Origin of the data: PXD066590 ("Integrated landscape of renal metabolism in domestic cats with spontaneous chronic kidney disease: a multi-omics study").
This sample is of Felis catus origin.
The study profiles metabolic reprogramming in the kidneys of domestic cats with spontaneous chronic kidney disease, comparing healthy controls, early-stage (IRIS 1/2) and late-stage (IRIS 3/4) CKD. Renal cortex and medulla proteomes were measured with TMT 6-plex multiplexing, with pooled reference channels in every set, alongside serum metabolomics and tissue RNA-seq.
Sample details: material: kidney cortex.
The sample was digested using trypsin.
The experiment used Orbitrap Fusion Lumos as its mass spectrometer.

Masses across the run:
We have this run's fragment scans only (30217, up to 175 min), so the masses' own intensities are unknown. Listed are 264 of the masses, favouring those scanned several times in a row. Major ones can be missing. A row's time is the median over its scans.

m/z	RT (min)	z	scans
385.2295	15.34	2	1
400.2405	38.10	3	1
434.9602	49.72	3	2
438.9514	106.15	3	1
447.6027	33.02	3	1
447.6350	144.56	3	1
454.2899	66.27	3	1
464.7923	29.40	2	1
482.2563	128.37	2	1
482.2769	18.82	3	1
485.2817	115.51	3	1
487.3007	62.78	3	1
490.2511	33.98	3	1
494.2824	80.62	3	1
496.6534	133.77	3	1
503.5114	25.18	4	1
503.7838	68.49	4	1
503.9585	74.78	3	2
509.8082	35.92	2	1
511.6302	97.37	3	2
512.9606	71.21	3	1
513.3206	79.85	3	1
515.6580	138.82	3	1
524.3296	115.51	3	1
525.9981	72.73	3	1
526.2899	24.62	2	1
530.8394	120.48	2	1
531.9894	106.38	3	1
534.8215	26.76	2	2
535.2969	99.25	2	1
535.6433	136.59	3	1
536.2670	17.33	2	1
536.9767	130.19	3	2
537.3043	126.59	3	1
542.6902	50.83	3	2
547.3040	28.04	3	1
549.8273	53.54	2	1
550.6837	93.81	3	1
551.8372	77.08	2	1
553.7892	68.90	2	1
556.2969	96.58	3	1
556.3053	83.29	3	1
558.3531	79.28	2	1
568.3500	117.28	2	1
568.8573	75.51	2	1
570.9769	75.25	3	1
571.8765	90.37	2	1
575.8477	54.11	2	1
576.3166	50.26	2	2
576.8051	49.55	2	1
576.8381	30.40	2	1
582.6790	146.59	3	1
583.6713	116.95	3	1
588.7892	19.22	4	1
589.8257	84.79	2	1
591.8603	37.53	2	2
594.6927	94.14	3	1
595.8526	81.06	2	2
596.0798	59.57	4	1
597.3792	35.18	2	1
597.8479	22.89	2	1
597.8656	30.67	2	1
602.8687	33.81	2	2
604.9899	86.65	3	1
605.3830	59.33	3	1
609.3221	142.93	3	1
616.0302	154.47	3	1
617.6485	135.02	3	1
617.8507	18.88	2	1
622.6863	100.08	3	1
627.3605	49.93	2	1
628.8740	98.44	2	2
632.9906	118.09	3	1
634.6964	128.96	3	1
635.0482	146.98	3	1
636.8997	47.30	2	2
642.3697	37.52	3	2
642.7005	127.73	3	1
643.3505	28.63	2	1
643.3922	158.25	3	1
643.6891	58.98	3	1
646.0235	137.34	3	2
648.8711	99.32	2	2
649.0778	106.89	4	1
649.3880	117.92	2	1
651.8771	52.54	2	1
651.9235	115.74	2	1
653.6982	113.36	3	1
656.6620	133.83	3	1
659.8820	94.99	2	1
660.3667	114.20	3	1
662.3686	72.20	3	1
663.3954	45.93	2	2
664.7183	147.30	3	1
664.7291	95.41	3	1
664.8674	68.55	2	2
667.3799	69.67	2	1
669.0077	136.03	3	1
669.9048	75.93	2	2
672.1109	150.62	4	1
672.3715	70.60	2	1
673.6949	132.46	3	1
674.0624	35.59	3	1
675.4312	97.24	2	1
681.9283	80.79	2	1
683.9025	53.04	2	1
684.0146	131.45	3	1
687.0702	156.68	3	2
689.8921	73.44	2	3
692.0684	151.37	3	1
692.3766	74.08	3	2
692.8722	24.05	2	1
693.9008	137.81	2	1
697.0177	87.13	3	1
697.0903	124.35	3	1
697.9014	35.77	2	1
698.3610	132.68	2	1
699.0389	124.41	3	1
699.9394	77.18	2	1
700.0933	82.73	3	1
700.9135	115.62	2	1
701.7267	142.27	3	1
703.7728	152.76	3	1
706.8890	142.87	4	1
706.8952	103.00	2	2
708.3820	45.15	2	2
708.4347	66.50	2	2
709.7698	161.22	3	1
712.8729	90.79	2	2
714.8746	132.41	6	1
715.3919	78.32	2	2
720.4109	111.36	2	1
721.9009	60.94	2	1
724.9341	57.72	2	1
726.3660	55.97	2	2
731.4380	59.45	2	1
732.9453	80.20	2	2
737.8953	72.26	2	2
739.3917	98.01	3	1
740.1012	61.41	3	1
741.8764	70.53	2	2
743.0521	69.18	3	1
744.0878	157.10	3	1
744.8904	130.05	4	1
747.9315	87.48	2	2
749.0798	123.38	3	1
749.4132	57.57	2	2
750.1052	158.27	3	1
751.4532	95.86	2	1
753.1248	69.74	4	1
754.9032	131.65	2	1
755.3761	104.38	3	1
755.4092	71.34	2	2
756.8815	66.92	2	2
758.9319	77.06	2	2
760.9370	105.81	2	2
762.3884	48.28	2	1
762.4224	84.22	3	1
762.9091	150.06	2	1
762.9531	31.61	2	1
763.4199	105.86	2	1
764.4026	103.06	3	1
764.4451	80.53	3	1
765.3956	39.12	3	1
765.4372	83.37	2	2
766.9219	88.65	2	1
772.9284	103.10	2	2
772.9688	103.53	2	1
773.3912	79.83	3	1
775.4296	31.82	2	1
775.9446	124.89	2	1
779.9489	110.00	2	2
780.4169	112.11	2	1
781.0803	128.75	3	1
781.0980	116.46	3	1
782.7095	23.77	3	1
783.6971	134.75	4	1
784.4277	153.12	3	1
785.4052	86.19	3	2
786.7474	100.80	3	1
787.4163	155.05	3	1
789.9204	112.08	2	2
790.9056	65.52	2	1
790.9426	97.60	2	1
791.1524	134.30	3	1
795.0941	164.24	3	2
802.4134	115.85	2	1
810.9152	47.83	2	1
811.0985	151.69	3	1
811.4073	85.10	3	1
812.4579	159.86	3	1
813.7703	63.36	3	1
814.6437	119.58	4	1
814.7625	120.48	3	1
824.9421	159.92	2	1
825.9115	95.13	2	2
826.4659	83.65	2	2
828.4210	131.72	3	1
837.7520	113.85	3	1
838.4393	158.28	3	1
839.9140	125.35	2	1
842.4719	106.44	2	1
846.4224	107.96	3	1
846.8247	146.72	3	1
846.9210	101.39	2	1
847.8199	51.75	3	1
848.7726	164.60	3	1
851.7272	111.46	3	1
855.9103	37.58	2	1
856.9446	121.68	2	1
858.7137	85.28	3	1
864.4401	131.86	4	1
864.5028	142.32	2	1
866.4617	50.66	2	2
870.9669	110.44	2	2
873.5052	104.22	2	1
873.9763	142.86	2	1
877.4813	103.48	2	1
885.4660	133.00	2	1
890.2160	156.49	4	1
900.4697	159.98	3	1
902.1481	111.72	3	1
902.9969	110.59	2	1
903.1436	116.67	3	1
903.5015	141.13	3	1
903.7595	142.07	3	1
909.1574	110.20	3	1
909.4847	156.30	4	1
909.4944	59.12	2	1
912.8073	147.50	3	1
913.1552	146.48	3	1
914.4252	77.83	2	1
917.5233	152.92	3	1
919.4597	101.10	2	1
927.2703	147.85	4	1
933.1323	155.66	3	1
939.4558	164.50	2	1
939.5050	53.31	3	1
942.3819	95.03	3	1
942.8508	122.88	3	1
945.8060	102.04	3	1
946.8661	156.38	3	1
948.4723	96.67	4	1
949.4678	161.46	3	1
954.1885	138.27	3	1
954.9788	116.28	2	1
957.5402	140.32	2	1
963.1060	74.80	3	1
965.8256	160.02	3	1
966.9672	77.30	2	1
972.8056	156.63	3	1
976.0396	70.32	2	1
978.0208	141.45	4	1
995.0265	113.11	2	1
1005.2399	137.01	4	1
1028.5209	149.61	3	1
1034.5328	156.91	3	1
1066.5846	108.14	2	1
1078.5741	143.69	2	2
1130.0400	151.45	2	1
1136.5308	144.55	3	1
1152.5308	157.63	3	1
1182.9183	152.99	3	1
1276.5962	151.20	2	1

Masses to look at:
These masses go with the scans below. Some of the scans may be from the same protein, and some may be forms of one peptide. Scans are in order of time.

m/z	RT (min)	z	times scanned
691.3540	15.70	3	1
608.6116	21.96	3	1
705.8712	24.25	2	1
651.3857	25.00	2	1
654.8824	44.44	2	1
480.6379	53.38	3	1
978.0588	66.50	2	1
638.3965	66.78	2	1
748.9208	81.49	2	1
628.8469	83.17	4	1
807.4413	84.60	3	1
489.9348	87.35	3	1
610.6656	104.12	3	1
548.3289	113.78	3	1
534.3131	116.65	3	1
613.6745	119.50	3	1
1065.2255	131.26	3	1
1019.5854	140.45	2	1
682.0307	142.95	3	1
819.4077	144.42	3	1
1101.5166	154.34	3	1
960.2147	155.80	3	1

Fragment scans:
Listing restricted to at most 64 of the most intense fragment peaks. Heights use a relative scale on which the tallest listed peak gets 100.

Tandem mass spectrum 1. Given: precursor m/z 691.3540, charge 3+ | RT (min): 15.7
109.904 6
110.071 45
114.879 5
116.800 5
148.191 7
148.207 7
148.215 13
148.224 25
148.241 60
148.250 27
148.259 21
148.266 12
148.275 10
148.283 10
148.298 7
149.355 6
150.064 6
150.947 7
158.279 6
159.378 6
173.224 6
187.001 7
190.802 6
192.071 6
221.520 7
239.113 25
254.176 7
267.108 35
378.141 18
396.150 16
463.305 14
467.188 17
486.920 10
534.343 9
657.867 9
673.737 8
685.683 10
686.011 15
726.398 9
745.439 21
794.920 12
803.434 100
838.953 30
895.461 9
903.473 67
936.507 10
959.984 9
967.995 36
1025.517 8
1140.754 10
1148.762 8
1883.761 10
Candidates: {"HEEAPGHRPTTNPNASK(+229.16)": "almost certain"}
Peak annotations:
803.434,y13++
903.473,y15++
110.071,immonium H
967.995,y16++
267.108,b2+
838.953,y14++
239.113,a2+
745.439,y5+
378.141,b3-H2O+
467.188,b4+
396.150,b3+
686.011,precursor-NH3+++ 13C
463.305,y2+
794.920,y13-NH3++
685.683,precursor-NH3+++
534.343,y3+
657.867,y10++
726.398,y11++

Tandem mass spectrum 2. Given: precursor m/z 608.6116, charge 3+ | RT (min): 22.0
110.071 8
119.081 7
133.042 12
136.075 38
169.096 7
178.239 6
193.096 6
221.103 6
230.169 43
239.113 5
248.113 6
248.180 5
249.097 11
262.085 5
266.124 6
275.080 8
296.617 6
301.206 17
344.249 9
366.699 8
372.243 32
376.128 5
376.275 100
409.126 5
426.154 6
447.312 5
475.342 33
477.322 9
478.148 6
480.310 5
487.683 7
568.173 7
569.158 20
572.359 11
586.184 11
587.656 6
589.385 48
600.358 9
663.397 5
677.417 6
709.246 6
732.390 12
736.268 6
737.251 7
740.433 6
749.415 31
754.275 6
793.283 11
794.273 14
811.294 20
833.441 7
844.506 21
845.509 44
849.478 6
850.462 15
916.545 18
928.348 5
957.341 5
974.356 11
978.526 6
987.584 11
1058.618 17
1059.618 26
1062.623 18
Candidates: {"QHC(+57.02)C(+57.02)PAGYTC(+57.02)NVK(+229.16)": "almost certain"}
Peak annotations:
376.275,y1+
589.385,y3+
230.169,cleaved tag
136.075,immonium Y
475.342,y2+
749.415,y4+
811.294,b7+
569.158,b4-NH3+
850.462,y5+
794.273,b7-NH3+
732.390,y4-NH3+
133.042,immonium C(cam)
793.283,b7-H2O+
572.359,y3-NH3+
586.184,b4+
974.356,b8+
249.097,b2-NH3+
275.080,internal C(+57.02)N
366.699,y4-NH3++
110.071,immonium H
737.251,b6-NH3+
487.683,b8++
833.441,y5-NH3+
568.173,b4-H2O+
169.096,internal PA
266.124,b2+
736.268,b6-H2O+
248.113,b2-H2O+
426.154,b3+
754.275,b6+
262.085,internal TC(+57.02)
409.126,b3-NH3+
376.128,internal TC(+57.02)N

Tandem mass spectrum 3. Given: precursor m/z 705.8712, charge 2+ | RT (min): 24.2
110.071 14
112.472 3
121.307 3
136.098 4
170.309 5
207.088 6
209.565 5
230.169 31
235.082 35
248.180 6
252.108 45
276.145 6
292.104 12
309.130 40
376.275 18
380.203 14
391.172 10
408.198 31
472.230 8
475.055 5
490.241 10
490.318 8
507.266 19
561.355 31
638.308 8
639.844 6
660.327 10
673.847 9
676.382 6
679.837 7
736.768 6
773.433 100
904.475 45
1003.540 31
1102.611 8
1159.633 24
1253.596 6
Candidates: {"NHGVVMPDANK(+229.16)": "almost certain"}
Peak annotations:
773.433,y5+
904.475,y6+
252.108,b2+
309.130,b3+
235.082,b2-NH3+
1003.540,y7+
408.198,b4+
561.355,y3+
230.169,cleaved tag
1159.633,y9+
507.266,b5+
376.275,y1+
380.203,a4+
110.071,immonium H
292.104,b3-NH3+
391.172,b4-NH3+
490.241,b5-NH3+
490.318,y2+
1102.611,y8+
638.308,b6+
676.382,y4+
639.844,y10-H2O++

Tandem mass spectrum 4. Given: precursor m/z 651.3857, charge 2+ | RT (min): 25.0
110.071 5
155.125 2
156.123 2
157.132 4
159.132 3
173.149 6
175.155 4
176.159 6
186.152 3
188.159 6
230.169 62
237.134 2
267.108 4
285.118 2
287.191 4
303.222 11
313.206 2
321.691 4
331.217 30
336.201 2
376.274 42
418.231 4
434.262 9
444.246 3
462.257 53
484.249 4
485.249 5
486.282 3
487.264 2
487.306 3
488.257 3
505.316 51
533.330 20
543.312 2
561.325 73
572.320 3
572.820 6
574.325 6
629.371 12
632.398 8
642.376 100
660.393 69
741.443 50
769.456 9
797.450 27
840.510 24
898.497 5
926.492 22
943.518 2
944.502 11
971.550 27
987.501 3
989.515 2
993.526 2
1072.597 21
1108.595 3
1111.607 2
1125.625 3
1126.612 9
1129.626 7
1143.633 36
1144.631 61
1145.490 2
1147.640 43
Candidates: {"(+229.16)-TMVVHEK(+229.16)": "almost certain"}
Peak annotations:
642.376,y3+
561.325,b3+
660.393,b4+
230.169,cleaved tag
462.257,b2+
505.316,y2+
741.443,y4+
376.274,y1+
331.217,b1+
797.450,b5+
971.550,y6+
840.510,y5+
926.492,b6+
533.330,a3+
303.222,a1+
769.456,a5+
434.262,a2+
632.398,a4+
110.071,immonium H
898.497,a6+
267.108,internal HE
444.246,b2-H2O+
487.306,y2-H2O+
486.282,y6++
237.134,internal VH
543.312,b3-H2O+
336.201,internal VVH

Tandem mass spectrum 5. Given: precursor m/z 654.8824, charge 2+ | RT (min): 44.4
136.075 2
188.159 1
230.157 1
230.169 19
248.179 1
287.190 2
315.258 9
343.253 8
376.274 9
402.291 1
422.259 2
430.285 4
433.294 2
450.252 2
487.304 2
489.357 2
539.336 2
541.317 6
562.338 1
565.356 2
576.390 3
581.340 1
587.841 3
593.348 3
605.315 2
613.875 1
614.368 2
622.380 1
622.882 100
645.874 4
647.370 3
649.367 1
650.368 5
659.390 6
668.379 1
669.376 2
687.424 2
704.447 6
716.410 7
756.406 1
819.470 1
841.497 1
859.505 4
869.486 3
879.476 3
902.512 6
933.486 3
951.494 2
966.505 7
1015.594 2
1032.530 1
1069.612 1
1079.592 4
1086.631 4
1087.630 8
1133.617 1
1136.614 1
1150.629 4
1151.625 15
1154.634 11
Candidates: {"(+229.16)-LSYGPGEK(+229.16)": "almost certain"}
Peak annotations:
230.169,cleaved tag
315.258,a1+
376.274,y1+
343.253,b1+
716.410,y5+
966.505,y7+
659.390,y4+
650.368,b4+
430.285,b2+
645.874,precursor-H2O++
933.486,b7+
879.476,y6+
593.348,b3+
136.075,immonium Y
487.304,y2-H2O+
565.356,a3+
562.338,y3+
402.291,a2+

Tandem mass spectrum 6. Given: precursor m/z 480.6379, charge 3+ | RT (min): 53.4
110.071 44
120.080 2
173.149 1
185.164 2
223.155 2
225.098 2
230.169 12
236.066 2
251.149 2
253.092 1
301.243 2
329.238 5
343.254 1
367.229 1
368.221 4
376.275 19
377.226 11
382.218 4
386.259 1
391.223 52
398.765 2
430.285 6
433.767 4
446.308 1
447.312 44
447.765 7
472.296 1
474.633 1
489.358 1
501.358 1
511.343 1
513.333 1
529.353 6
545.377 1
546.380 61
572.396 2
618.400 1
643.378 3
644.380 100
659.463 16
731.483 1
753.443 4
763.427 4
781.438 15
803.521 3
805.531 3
Candidates: {"(+229.16)-VTVDHLVAK(+229.16)": "almost certain"}
Peak annotations:
644.380,b4+
546.380,y3+
391.223,b5++
447.312,y2+
110.071,immonium H
376.275,y1+
659.463,y4+
781.438,b5+
230.169,cleaved tag
447.765,b6++
430.285,b2+
529.353,b3+
329.238,b1+
382.218,b5-H2O++
763.427,b5-H2O+
753.443,a5+
223.155,internal HL-CO
301.243,a1+
225.098,internal DH-CO
251.149,internal HL
398.765,y5++
253.092,internal DH
474.633,precursor-H2O+++
501.358,a3+
511.343,b3-H2O+

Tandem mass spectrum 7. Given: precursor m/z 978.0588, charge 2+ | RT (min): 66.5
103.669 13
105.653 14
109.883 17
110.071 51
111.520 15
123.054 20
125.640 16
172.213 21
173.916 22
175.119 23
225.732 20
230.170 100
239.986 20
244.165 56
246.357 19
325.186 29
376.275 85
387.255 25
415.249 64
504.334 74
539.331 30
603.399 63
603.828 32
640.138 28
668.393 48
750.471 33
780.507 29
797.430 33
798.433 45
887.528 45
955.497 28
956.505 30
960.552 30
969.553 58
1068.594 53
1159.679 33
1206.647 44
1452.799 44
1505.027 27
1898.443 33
Candidates: {"(+229.16)-GQGPVEGTIHFVQK(+229.16)": "almost certain"}
Peak annotations:
230.170,cleaved tag
376.275,y1+
504.334,y2+
415.249,b2+
603.399,y3+
969.553,precursor-NH3++
1068.594,b9+
110.071,immonium H
668.393,b5+
887.528,y5+
750.471,y4+
797.430,b6+
956.505,b8+ 13C
955.497,b8+
387.255,a2+

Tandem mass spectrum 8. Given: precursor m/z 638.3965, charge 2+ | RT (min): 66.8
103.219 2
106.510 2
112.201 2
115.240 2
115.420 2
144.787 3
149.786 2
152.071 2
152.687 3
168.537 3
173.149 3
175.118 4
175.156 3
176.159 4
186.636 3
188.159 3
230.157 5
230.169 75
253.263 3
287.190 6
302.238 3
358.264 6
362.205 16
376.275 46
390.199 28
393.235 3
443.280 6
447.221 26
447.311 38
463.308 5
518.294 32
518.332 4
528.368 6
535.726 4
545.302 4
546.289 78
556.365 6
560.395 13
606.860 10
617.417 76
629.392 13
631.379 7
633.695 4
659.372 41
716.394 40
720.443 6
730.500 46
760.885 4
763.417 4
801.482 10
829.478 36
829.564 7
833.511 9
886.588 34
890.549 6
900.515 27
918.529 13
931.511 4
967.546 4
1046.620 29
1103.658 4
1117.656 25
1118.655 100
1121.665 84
Candidates: {"(+229.16)-C(+57.02)GVIGIAK(+229.16)": "almost certain"}
Peak annotations:
546.289,b3+
617.417,y4+
230.169,cleaved tag
376.275,y1+
730.500,y5+
659.372,b4+
716.394,b5+
447.311,y2+
829.478,b6+
886.588,y7+
518.294,a3+
390.199,b1+
900.515,b7+
447.221,b2+
362.205,a1+
560.395,y3+
629.392,precursor-H2O++
801.482,a6+
631.379,a4+
829.564,y6+
358.264,y1-H2O+

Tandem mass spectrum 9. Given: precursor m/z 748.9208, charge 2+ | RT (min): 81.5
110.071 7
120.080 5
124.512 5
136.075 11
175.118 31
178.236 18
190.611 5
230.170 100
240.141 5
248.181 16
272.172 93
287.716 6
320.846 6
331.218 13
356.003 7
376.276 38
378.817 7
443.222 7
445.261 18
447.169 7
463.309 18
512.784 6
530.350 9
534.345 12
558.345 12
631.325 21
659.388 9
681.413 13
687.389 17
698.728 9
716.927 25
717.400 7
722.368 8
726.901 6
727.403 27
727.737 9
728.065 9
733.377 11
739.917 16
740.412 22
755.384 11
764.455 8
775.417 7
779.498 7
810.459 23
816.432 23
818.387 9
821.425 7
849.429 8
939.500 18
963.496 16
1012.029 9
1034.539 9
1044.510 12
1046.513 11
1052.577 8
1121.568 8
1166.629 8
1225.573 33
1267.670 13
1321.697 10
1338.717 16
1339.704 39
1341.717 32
Candidates: {"(+229.16)-TNLEEFASK(+229.16)": "almost certain"}
Peak annotations:
230.170,cleaved tag
376.276,y1+
816.432,b5+
810.459,y5+
740.412,precursor-NH3++
445.261,b2+
939.500,y6+
463.309,y2+
687.389,b4+
963.496,b6+
739.917,precursor-H2O++
331.218,b1+
681.413,y4+
558.345,b3+
534.345,y3+
530.350,a3+
1034.539,b7+
1052.577,y7+
1121.568,b8+
1166.629,y8+
120.080,immonium F

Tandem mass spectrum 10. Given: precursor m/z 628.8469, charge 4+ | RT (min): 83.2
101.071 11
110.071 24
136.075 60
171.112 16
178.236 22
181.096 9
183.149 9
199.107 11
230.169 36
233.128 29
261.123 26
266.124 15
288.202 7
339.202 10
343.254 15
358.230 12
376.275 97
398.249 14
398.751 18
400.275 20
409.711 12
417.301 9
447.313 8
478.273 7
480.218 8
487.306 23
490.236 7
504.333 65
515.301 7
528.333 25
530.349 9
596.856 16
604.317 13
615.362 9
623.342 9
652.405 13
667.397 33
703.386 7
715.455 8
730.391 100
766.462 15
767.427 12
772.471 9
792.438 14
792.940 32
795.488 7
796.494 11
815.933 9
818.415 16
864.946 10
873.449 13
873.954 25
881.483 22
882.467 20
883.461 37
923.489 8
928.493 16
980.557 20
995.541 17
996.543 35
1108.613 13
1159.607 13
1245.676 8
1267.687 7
Candidates: {"(+229.16)-LGQSDPTPLQHQVDVYQK(+229.16) selected as M+1": "almost certain"}
Peak annotations:
730.391,b5+
376.275,y1+
504.333,y2+
136.075,immonium Y
230.169,cleaved tag
667.397,y3+
792.940,y11++ 13C
528.333,b3+
873.954,b14++ 13C
110.071,immonium H
487.306,y2-NH3+
881.483,y5+
400.275,b2+
980.557,y6+
171.112,internal PT-CO
928.493,b7+
766.462,y4+
266.124,internal QH
343.254,b1+
792.438,y11++
604.317,internal PLQHQ
873.449,b14++
1108.613,y7+
199.107,internal PT
101.071,immonium Q
864.946,b14-NH3++
339.202,internal PLQ
181.096,internal PT-H2O
623.342,y8++
615.362,b4+
815.933,b13++
480.218,internal HQVD
1245.676,y8+
703.386,internal PLQHQV

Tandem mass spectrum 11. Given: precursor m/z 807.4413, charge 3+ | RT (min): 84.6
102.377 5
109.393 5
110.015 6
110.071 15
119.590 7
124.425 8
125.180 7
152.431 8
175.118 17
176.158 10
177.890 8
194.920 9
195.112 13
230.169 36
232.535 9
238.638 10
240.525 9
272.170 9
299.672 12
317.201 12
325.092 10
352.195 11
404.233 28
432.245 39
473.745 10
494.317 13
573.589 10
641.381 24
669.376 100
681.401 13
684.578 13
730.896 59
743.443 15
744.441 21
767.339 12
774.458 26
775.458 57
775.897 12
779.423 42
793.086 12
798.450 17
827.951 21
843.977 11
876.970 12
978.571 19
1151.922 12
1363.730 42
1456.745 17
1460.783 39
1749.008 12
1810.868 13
Candidates: {"(+229.16)-SSPPAPPPPPGSGSPVTPQALPR": "almost certain"}
Peak annotations:
669.376,b5+
730.896,y15++
779.423,y16++
1363.730,y14+
1460.783,y15+
230.169,cleaved tag
404.233,b2+
641.381,a5+
827.951,y17++
978.571,y9+
175.118,y1+
195.112,internal PP
681.401,y6+
317.201,b1+
272.170,y2+

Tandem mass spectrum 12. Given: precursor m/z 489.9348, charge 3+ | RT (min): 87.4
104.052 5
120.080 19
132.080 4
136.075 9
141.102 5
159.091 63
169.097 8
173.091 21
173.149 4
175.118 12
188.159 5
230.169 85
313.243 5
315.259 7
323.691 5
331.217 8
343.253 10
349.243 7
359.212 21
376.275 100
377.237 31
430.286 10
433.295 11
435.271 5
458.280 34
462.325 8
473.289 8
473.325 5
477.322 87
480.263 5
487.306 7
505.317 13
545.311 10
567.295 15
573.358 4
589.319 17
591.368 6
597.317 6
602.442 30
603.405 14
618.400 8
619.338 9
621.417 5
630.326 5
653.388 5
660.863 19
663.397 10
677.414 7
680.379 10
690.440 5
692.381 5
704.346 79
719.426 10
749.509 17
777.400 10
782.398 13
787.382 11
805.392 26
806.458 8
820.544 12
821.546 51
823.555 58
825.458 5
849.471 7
Candidates: {"(+229.16)-EVMDTWTK(+229.16)": "almost certain"}
Peak annotations:
376.275,y1+
477.322,y2+
230.169,cleaved tag
704.346,b4+
159.091,immonium W
458.280,b2+
805.392,b5+
359.212,b1+
589.319,b3+
787.382,b5-H2O+
777.400,a5+
663.397,y3+
430.286,a2+
331.217,a1+
104.052,immonium M
323.691,y3-NH3++

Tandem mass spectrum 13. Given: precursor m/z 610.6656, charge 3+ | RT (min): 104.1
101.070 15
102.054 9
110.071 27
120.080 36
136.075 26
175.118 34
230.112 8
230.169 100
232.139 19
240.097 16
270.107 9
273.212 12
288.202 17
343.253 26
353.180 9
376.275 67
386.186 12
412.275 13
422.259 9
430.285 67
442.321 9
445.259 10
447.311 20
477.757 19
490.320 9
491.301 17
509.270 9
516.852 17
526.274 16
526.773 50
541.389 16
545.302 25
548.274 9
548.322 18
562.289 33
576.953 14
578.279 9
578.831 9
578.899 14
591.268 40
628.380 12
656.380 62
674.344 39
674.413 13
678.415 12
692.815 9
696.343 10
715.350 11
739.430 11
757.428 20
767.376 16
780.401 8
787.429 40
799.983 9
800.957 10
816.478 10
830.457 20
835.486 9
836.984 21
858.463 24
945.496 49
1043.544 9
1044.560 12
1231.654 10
Candidates: {"(+229.16)-LSPETQSAIEQEIR": "almost certain"}
Peak annotations:
230.169,cleaved tag
430.285,b2+
656.380,b4+
945.496,y8+
787.429,y6+
674.344,y5+
175.118,y1+
343.253,b1+
545.302,y4+
858.463,y7+
757.428,b5+
288.202,y2+
101.070,immonium Q
412.275,b2-H2O+
628.380,a4+
1043.544,b8+
102.054,immonium E

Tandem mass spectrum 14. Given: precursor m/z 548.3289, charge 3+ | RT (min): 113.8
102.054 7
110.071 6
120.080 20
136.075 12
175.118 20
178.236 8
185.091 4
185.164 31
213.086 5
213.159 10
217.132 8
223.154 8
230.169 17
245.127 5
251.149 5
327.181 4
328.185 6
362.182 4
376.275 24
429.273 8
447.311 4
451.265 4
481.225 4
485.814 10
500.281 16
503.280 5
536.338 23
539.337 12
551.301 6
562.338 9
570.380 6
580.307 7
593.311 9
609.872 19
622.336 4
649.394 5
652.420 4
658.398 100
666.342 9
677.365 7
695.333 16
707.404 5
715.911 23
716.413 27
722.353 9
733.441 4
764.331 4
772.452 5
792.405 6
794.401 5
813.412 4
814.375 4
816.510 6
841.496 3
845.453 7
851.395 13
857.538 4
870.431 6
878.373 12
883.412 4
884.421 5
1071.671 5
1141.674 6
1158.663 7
Candidates: {"VLDPFTIK(+229.16)PLDR": "almost certain"}
Peak annotations:
658.398,y9++
185.164,a2+
716.413,y10++ 13C
715.911,y10++
536.338,y7++
175.118,y1+
120.080,immonium F
609.872,y8++
230.169,cleaved tag
500.281,y4+
485.814,y6++
213.159,b2+
429.273,y5++
217.132,internal PF-CO
328.185,b3+
816.510,internal PFTIK(+229.16)
649.394,y9-H2O++
245.127,internal PF
772.452,y11++
213.086,internal DP
1071.671,y7+
707.404,y10-NH3++
185.091,internal DP-CO
857.538,y5+

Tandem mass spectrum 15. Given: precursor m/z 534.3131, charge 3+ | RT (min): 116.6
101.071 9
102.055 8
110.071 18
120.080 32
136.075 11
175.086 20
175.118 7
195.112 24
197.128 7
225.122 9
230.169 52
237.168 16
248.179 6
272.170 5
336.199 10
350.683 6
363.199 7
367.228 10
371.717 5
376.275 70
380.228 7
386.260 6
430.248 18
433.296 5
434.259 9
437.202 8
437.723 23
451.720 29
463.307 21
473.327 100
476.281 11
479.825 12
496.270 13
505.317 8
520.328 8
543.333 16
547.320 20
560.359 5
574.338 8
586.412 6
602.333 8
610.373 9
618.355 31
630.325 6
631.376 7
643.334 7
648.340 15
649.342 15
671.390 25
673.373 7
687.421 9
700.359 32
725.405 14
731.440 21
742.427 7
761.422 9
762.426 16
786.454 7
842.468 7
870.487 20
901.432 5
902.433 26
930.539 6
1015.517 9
Candidates: {"(+229.16)-AELQAQLAALSTR": "almost certain"}
Peak annotations:
230.169,cleaved tag
618.355,y6+
671.390,b4+
731.440,y7+
547.320,y5+
870.487,b6+
430.248,b2+
543.333,b3+
725.405,b5-NH3+
476.281,y4+
101.071,immonium Q
102.055,immonium E
363.199,y3+
175.118,y1+
742.427,b5+
842.468,y8-NH3+
930.539,y9+

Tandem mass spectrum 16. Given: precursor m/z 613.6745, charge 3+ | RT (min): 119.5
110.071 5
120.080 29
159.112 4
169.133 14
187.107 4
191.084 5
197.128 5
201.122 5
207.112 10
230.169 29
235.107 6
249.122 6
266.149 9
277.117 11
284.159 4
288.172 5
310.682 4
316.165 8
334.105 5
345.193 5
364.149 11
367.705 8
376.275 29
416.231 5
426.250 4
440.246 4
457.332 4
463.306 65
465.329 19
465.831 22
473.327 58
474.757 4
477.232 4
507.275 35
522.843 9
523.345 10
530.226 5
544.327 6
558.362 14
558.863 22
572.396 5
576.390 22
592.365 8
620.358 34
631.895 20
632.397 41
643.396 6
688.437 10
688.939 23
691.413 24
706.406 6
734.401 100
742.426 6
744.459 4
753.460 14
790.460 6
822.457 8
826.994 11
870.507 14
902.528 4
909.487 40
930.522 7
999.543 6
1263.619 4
Candidates: {"(+229.16)-YNINPVSMDISK(+229.16)": "almost certain"}
Peak annotations:
734.401,b4+
463.306,y2+
909.487,y6+
507.275,b2+
620.358,b3+
230.169,cleaved tag
376.275,y1+
691.413,y4+
576.390,y3+
169.133,internal PV-CO
266.149,internal PVS-H2O
822.457,y5+
592.365,a3+
930.522,b6+
706.406,a4+
999.543,b7-H2O+
530.226,internal PVSMD
334.105,internal SMD
201.122,internal IS
197.128,internal PV
159.112,internal VS-CO
284.159,internal PVS
1263.619,b9+
187.107,internal VS
902.528,a6+

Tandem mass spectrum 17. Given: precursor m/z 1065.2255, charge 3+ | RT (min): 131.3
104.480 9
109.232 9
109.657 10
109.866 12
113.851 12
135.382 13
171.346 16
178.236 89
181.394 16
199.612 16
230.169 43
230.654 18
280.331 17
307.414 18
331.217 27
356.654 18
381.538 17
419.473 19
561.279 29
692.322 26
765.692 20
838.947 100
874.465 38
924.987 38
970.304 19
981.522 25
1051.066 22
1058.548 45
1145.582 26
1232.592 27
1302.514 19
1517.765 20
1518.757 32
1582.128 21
Candidates: {"(+229.16)-TITSQWK(+229.16)EEDATLSSPAVVMPTMGR": "highly likely"}
Peak annotations:
838.947,b10++
1058.548,y10+
230.169,cleaved tag
874.465,b11++
924.987,b12++
1518.757,y15+ 13C
561.279,y5+
331.217,b1+
692.322,y6+
1145.582,y11+
981.522,b13++
1517.765,y15+

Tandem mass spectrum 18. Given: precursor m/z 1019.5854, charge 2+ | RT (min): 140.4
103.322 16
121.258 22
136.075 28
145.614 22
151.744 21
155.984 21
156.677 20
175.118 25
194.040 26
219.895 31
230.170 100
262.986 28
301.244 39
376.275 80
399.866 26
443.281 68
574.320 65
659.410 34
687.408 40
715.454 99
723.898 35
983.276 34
Candidates: {"(+229.16)-VNMITASYITPELK(+229.16)": "highly likely"}
Peak annotations:
230.170,cleaved tag
715.454,y4+
376.275,y1+
443.281,b2+
574.320,b3+
687.408,b4+
301.244,a1+
659.410,a4+
136.075,immonium Y

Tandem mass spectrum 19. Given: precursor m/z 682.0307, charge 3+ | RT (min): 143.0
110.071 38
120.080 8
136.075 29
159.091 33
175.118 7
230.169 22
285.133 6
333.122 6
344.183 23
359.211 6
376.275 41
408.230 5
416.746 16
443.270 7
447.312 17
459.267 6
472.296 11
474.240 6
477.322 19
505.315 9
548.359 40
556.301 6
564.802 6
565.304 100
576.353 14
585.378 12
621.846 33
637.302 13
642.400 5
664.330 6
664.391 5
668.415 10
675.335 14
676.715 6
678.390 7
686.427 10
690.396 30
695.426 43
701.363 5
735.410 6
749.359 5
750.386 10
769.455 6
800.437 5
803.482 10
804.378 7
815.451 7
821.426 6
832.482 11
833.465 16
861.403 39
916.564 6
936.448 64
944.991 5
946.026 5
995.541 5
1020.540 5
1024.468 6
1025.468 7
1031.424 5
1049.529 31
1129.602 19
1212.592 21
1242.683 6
Candidates: {"(+229.16)-DEYLADLYHFATK(+229.16)": "almost certain"}
Peak annotations:
936.448,b6+
695.426,y4+
376.275,y1+
548.359,y3+
110.071,immonium H
1049.529,b7+
136.075,immonium Y
230.169,cleaved tag
1212.592,b8+
477.322,y2+
416.746,y5++
675.335,b9++
637.302,b3+
832.482,y5+
750.386,b4+
120.080,immonium F
815.451,y5-NH3+
474.240,b2+
821.426,b5+
285.133,internal HF
995.541,y6+
408.230,y5-NH3++

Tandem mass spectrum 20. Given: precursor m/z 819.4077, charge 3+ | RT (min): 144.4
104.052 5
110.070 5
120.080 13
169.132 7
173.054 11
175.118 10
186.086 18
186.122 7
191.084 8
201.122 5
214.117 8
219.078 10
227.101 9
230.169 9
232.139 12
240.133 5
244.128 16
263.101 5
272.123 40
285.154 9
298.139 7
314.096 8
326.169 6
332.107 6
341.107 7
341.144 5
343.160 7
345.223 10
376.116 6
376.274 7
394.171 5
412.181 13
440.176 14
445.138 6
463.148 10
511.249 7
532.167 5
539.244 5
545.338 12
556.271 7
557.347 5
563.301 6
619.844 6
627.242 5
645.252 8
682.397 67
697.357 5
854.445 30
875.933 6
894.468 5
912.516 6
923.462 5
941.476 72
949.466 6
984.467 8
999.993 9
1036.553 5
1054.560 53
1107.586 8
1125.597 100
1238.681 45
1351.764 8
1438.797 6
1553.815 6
Candidates: {"DGVANVSMEDSLIALSGDHSIIGR": "almost certain"}
Peak annotations:
1125.597,y11+
941.476,y9+
682.397,y6+
1054.560,y10+
1238.681,y12+
272.123,b3+
854.445,y8+
186.086,internal AN
244.128,a3+
440.176,b5-NH3+
545.338,y5+
232.139,y2+
173.054,b2+
463.148,internal SMED
345.223,y3+
219.078,internal SM
175.118,y1+
285.154,internal VAN
191.084,internal SM-CO
314.096,internal EDS-H2O
1107.586,y11-H2O+
214.117,internal NV
1351.764,y13+
556.271,b6+
343.160,b4+
186.122,internal NV-CO
332.107,internal EDS
376.116,internal MED
1553.815,y15+
1438.797,y14+
619.844,y12++
563.301,y11++
110.070,immonium H
201.122,internal SL
539.244,b6-NH3+
1036.553,y10-H2O+
104.052,immonium M
923.462,y9-H2O+

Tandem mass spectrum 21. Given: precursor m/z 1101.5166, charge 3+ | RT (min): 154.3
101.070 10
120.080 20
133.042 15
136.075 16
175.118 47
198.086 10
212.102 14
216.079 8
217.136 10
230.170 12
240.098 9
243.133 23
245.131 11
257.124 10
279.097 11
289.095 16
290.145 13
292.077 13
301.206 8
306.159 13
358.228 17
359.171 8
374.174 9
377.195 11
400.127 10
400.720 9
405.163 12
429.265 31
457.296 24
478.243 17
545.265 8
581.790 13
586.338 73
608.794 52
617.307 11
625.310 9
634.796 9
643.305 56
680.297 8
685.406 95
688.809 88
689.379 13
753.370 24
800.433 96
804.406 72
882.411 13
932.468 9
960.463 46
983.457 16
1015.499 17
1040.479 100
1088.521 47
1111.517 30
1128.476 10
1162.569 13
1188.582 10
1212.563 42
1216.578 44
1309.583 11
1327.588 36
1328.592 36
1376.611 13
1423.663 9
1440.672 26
Candidates: {"(+229.16)-QVEVDC(+57.02)QQC(+57.02)MLEILDTAGTEQFTAMR": "almost certain"}
Peak annotations:
1040.479,y9+
800.433,b5+
685.406,b4+
586.338,b3+
1088.521,b7+
175.118,y1+
960.463,b6+
1216.578,b8+
1212.563,y11+
1328.592,y12+ 13C
1327.588,y12+
1111.517,y10+
1440.672,y13+
457.296,b2+
753.370,y6+
243.133,internal LE
120.080,immonium F
478.243,y4+
358.228,b1+
289.095,internal C(+57.02)Q
983.457,y8+
133.042,immonium C(cam)
882.411,y7+
292.077,internal C(+57.02)M
1376.611,b9+
306.159,y2+
405.163,internal C(+57.02)ML
230.170,cleaved tag
377.195,y3+
245.131,internal ML
1188.582,a8+
257.124,internal QQ
101.070,immonium Q
217.136,internal ML-CO
374.174,internal MLE
932.468,a6+
625.310,y5+

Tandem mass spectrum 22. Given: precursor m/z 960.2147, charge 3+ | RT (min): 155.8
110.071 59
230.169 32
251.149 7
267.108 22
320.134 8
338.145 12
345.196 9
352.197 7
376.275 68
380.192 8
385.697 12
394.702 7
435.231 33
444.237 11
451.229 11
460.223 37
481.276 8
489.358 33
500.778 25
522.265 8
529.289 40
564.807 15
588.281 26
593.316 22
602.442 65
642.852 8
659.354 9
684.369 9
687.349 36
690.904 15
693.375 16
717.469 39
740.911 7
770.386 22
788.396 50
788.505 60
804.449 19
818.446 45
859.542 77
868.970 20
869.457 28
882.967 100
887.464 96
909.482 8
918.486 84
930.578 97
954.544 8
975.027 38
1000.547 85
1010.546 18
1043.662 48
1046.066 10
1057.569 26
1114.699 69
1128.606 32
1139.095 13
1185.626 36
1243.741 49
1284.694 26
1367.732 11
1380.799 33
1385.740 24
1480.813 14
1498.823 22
Candidates: {"(+229.16)-DDQVTVIGAGVTLHEALAAADLLK(+229.16)": "almost certain"}
Peak annotations:
882.967,b15++
930.578,y7+
887.464,b6+
1000.547,b7+
918.486,b16++
859.542,y6+
1114.699,y9+
376.275,y1+
602.442,y3+
788.505,y5+
110.071,immonium H
788.396,b5+
1243.741,y10+
1043.662,y8+
818.446,b14++
717.469,y4+
975.027,b17++
460.223,b2+
1185.626,b10+
687.349,b4+
489.358,y2+
1380.799,y11+
1128.606,b9+
230.169,cleaved tag
869.457,b6-H2O+
588.281,b3+
1284.694,b11+
1057.569,b8+
1385.740,b12+
1498.823,b13+
267.108,internal HE
770.386,b5-H2O+
1010.546,b18++
690.904,y11++
1480.813,b13-H2O+
1139.095,b21++
338.145,internal HEA
451.229,internal LHEA
1367.732,b12-H2O+
1046.066,b19++
659.354,a4+
345.196,b1+
320.134,internal HEA-H2O
380.192,internal LHE
954.544,precursor-NH3+++
909.482,b16-H2O++
251.149,internal LH
352.197,internal TLH

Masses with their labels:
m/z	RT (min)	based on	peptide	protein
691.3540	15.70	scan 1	HEEAPGHRPTTNPNASK(+229.16)	CSRP1
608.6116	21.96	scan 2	QHC(+57.02)C(+57.02)PAGYTC(+57.02)NVK(+229.16)	GRN
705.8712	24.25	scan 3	NHGVVMPDANK(+229.16)	ALDH6A1
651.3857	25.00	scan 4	(+229.16)-TMVVHEK(+229.16)	Superoxide dismutase [Cu-Zn] (A0ABI7XFM9)
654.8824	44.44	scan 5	(+229.16)-LSYGPGEK(+229.16)	AASS
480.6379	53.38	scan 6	(+229.16)-VTVDHLVAK(+229.16)	MMP7
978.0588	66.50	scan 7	(+229.16)-GQGPVEGTIHFVQK(+229.16)	Superoxide dismutase [Cu-Zn] (A0ABI7XFM9)
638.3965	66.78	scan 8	(+229.16)-C(+57.02)GVIGIAK(+229.16)	Superoxide dismutase [Cu-Zn] (A0ABI7XFM9)
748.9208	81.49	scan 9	(+229.16)-TNLEEFASK(+229.16)	SNF8
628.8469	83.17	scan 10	(+229.16)-LGQSDPTPLQHQVDVYQK(+229.16) selected as M+1	TKT
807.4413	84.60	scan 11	(+229.16)-SSPPAPPPPPGSGSPVTPQALPR	SH3BP1
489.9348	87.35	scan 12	(+229.16)-EVMDTWTK(+229.16)	ENPEP
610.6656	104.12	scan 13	(+229.16)-LSPETQSAIEQEIR	YME1L1
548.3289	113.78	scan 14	VLDPFTIK(+229.16)PLDR	TKT
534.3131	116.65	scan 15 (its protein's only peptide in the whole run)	(+229.16)-AELQAQLAALSTR	GOLGA3 (rests on one peptide)
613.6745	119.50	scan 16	(+229.16)-YNINPVSMDISK(+229.16)	AASS
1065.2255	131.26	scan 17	(+229.16)-TITSQWK(+229.16)EEDATLSSPAVVMPTMGR	ALDH6A1
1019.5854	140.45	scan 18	(+229.16)-VNMITASYITPELK(+229.16)	AASS
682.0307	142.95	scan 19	(+229.16)-DEYLADLYHFATK(+229.16)	SH3BP1
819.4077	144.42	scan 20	DGVANVSMEDSLIALSGDHSIIGR	Superoxide dismutase [Cu-Zn] (A0ABI7XFM9)
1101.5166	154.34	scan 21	(+229.16)-QVEVDC(+57.02)QQC(+57.02)MLEILDTAGTEQFTAMR	a variant or close relative of RAP1B
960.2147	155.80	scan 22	(+229.16)-DDQVTVIGAGVTLHEALAAADLLK(+229.16)	TKT

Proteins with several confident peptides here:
- Scans 3 and 17: 2 peptides of methylmalonate-semialdehyde dehydrogenase (CoA acylating) (ALDH6A1, A0ABI8AAA9). These scans cover residues 323-333 and 546-570 of its 570 residues.
- Scans 4, 7, 8 and 20: 4 peptides of Superoxide dismutase [Cu-Zn] (A0ABI7XFM9). These scans cover residues 11-24, 107-137 and 161-168 of its 168 residues.
- Scans 5, 16 and 18: 3 peptides of Saccharopine dehydrogenase (NAD(+), L-glutamate-forming) (AASS, A0ABI7W0N0). These scans cover residues 597-608, 644-657 and 899-906 of its 999 residues.
- Scans 10, 14 and 22: 3 peptides of Transketolase (TKT, A0ABI7YVR3). These scans cover residues 250-267, 563-586 and 594-605 of its 686 residues.
- Scans 11 and 19: 2 peptides of SH3 domain binding protein 1 (SH3BP1, A0ABI8A0Z6). These scans cover residues 207-219 and 623-645 of its 734 residues.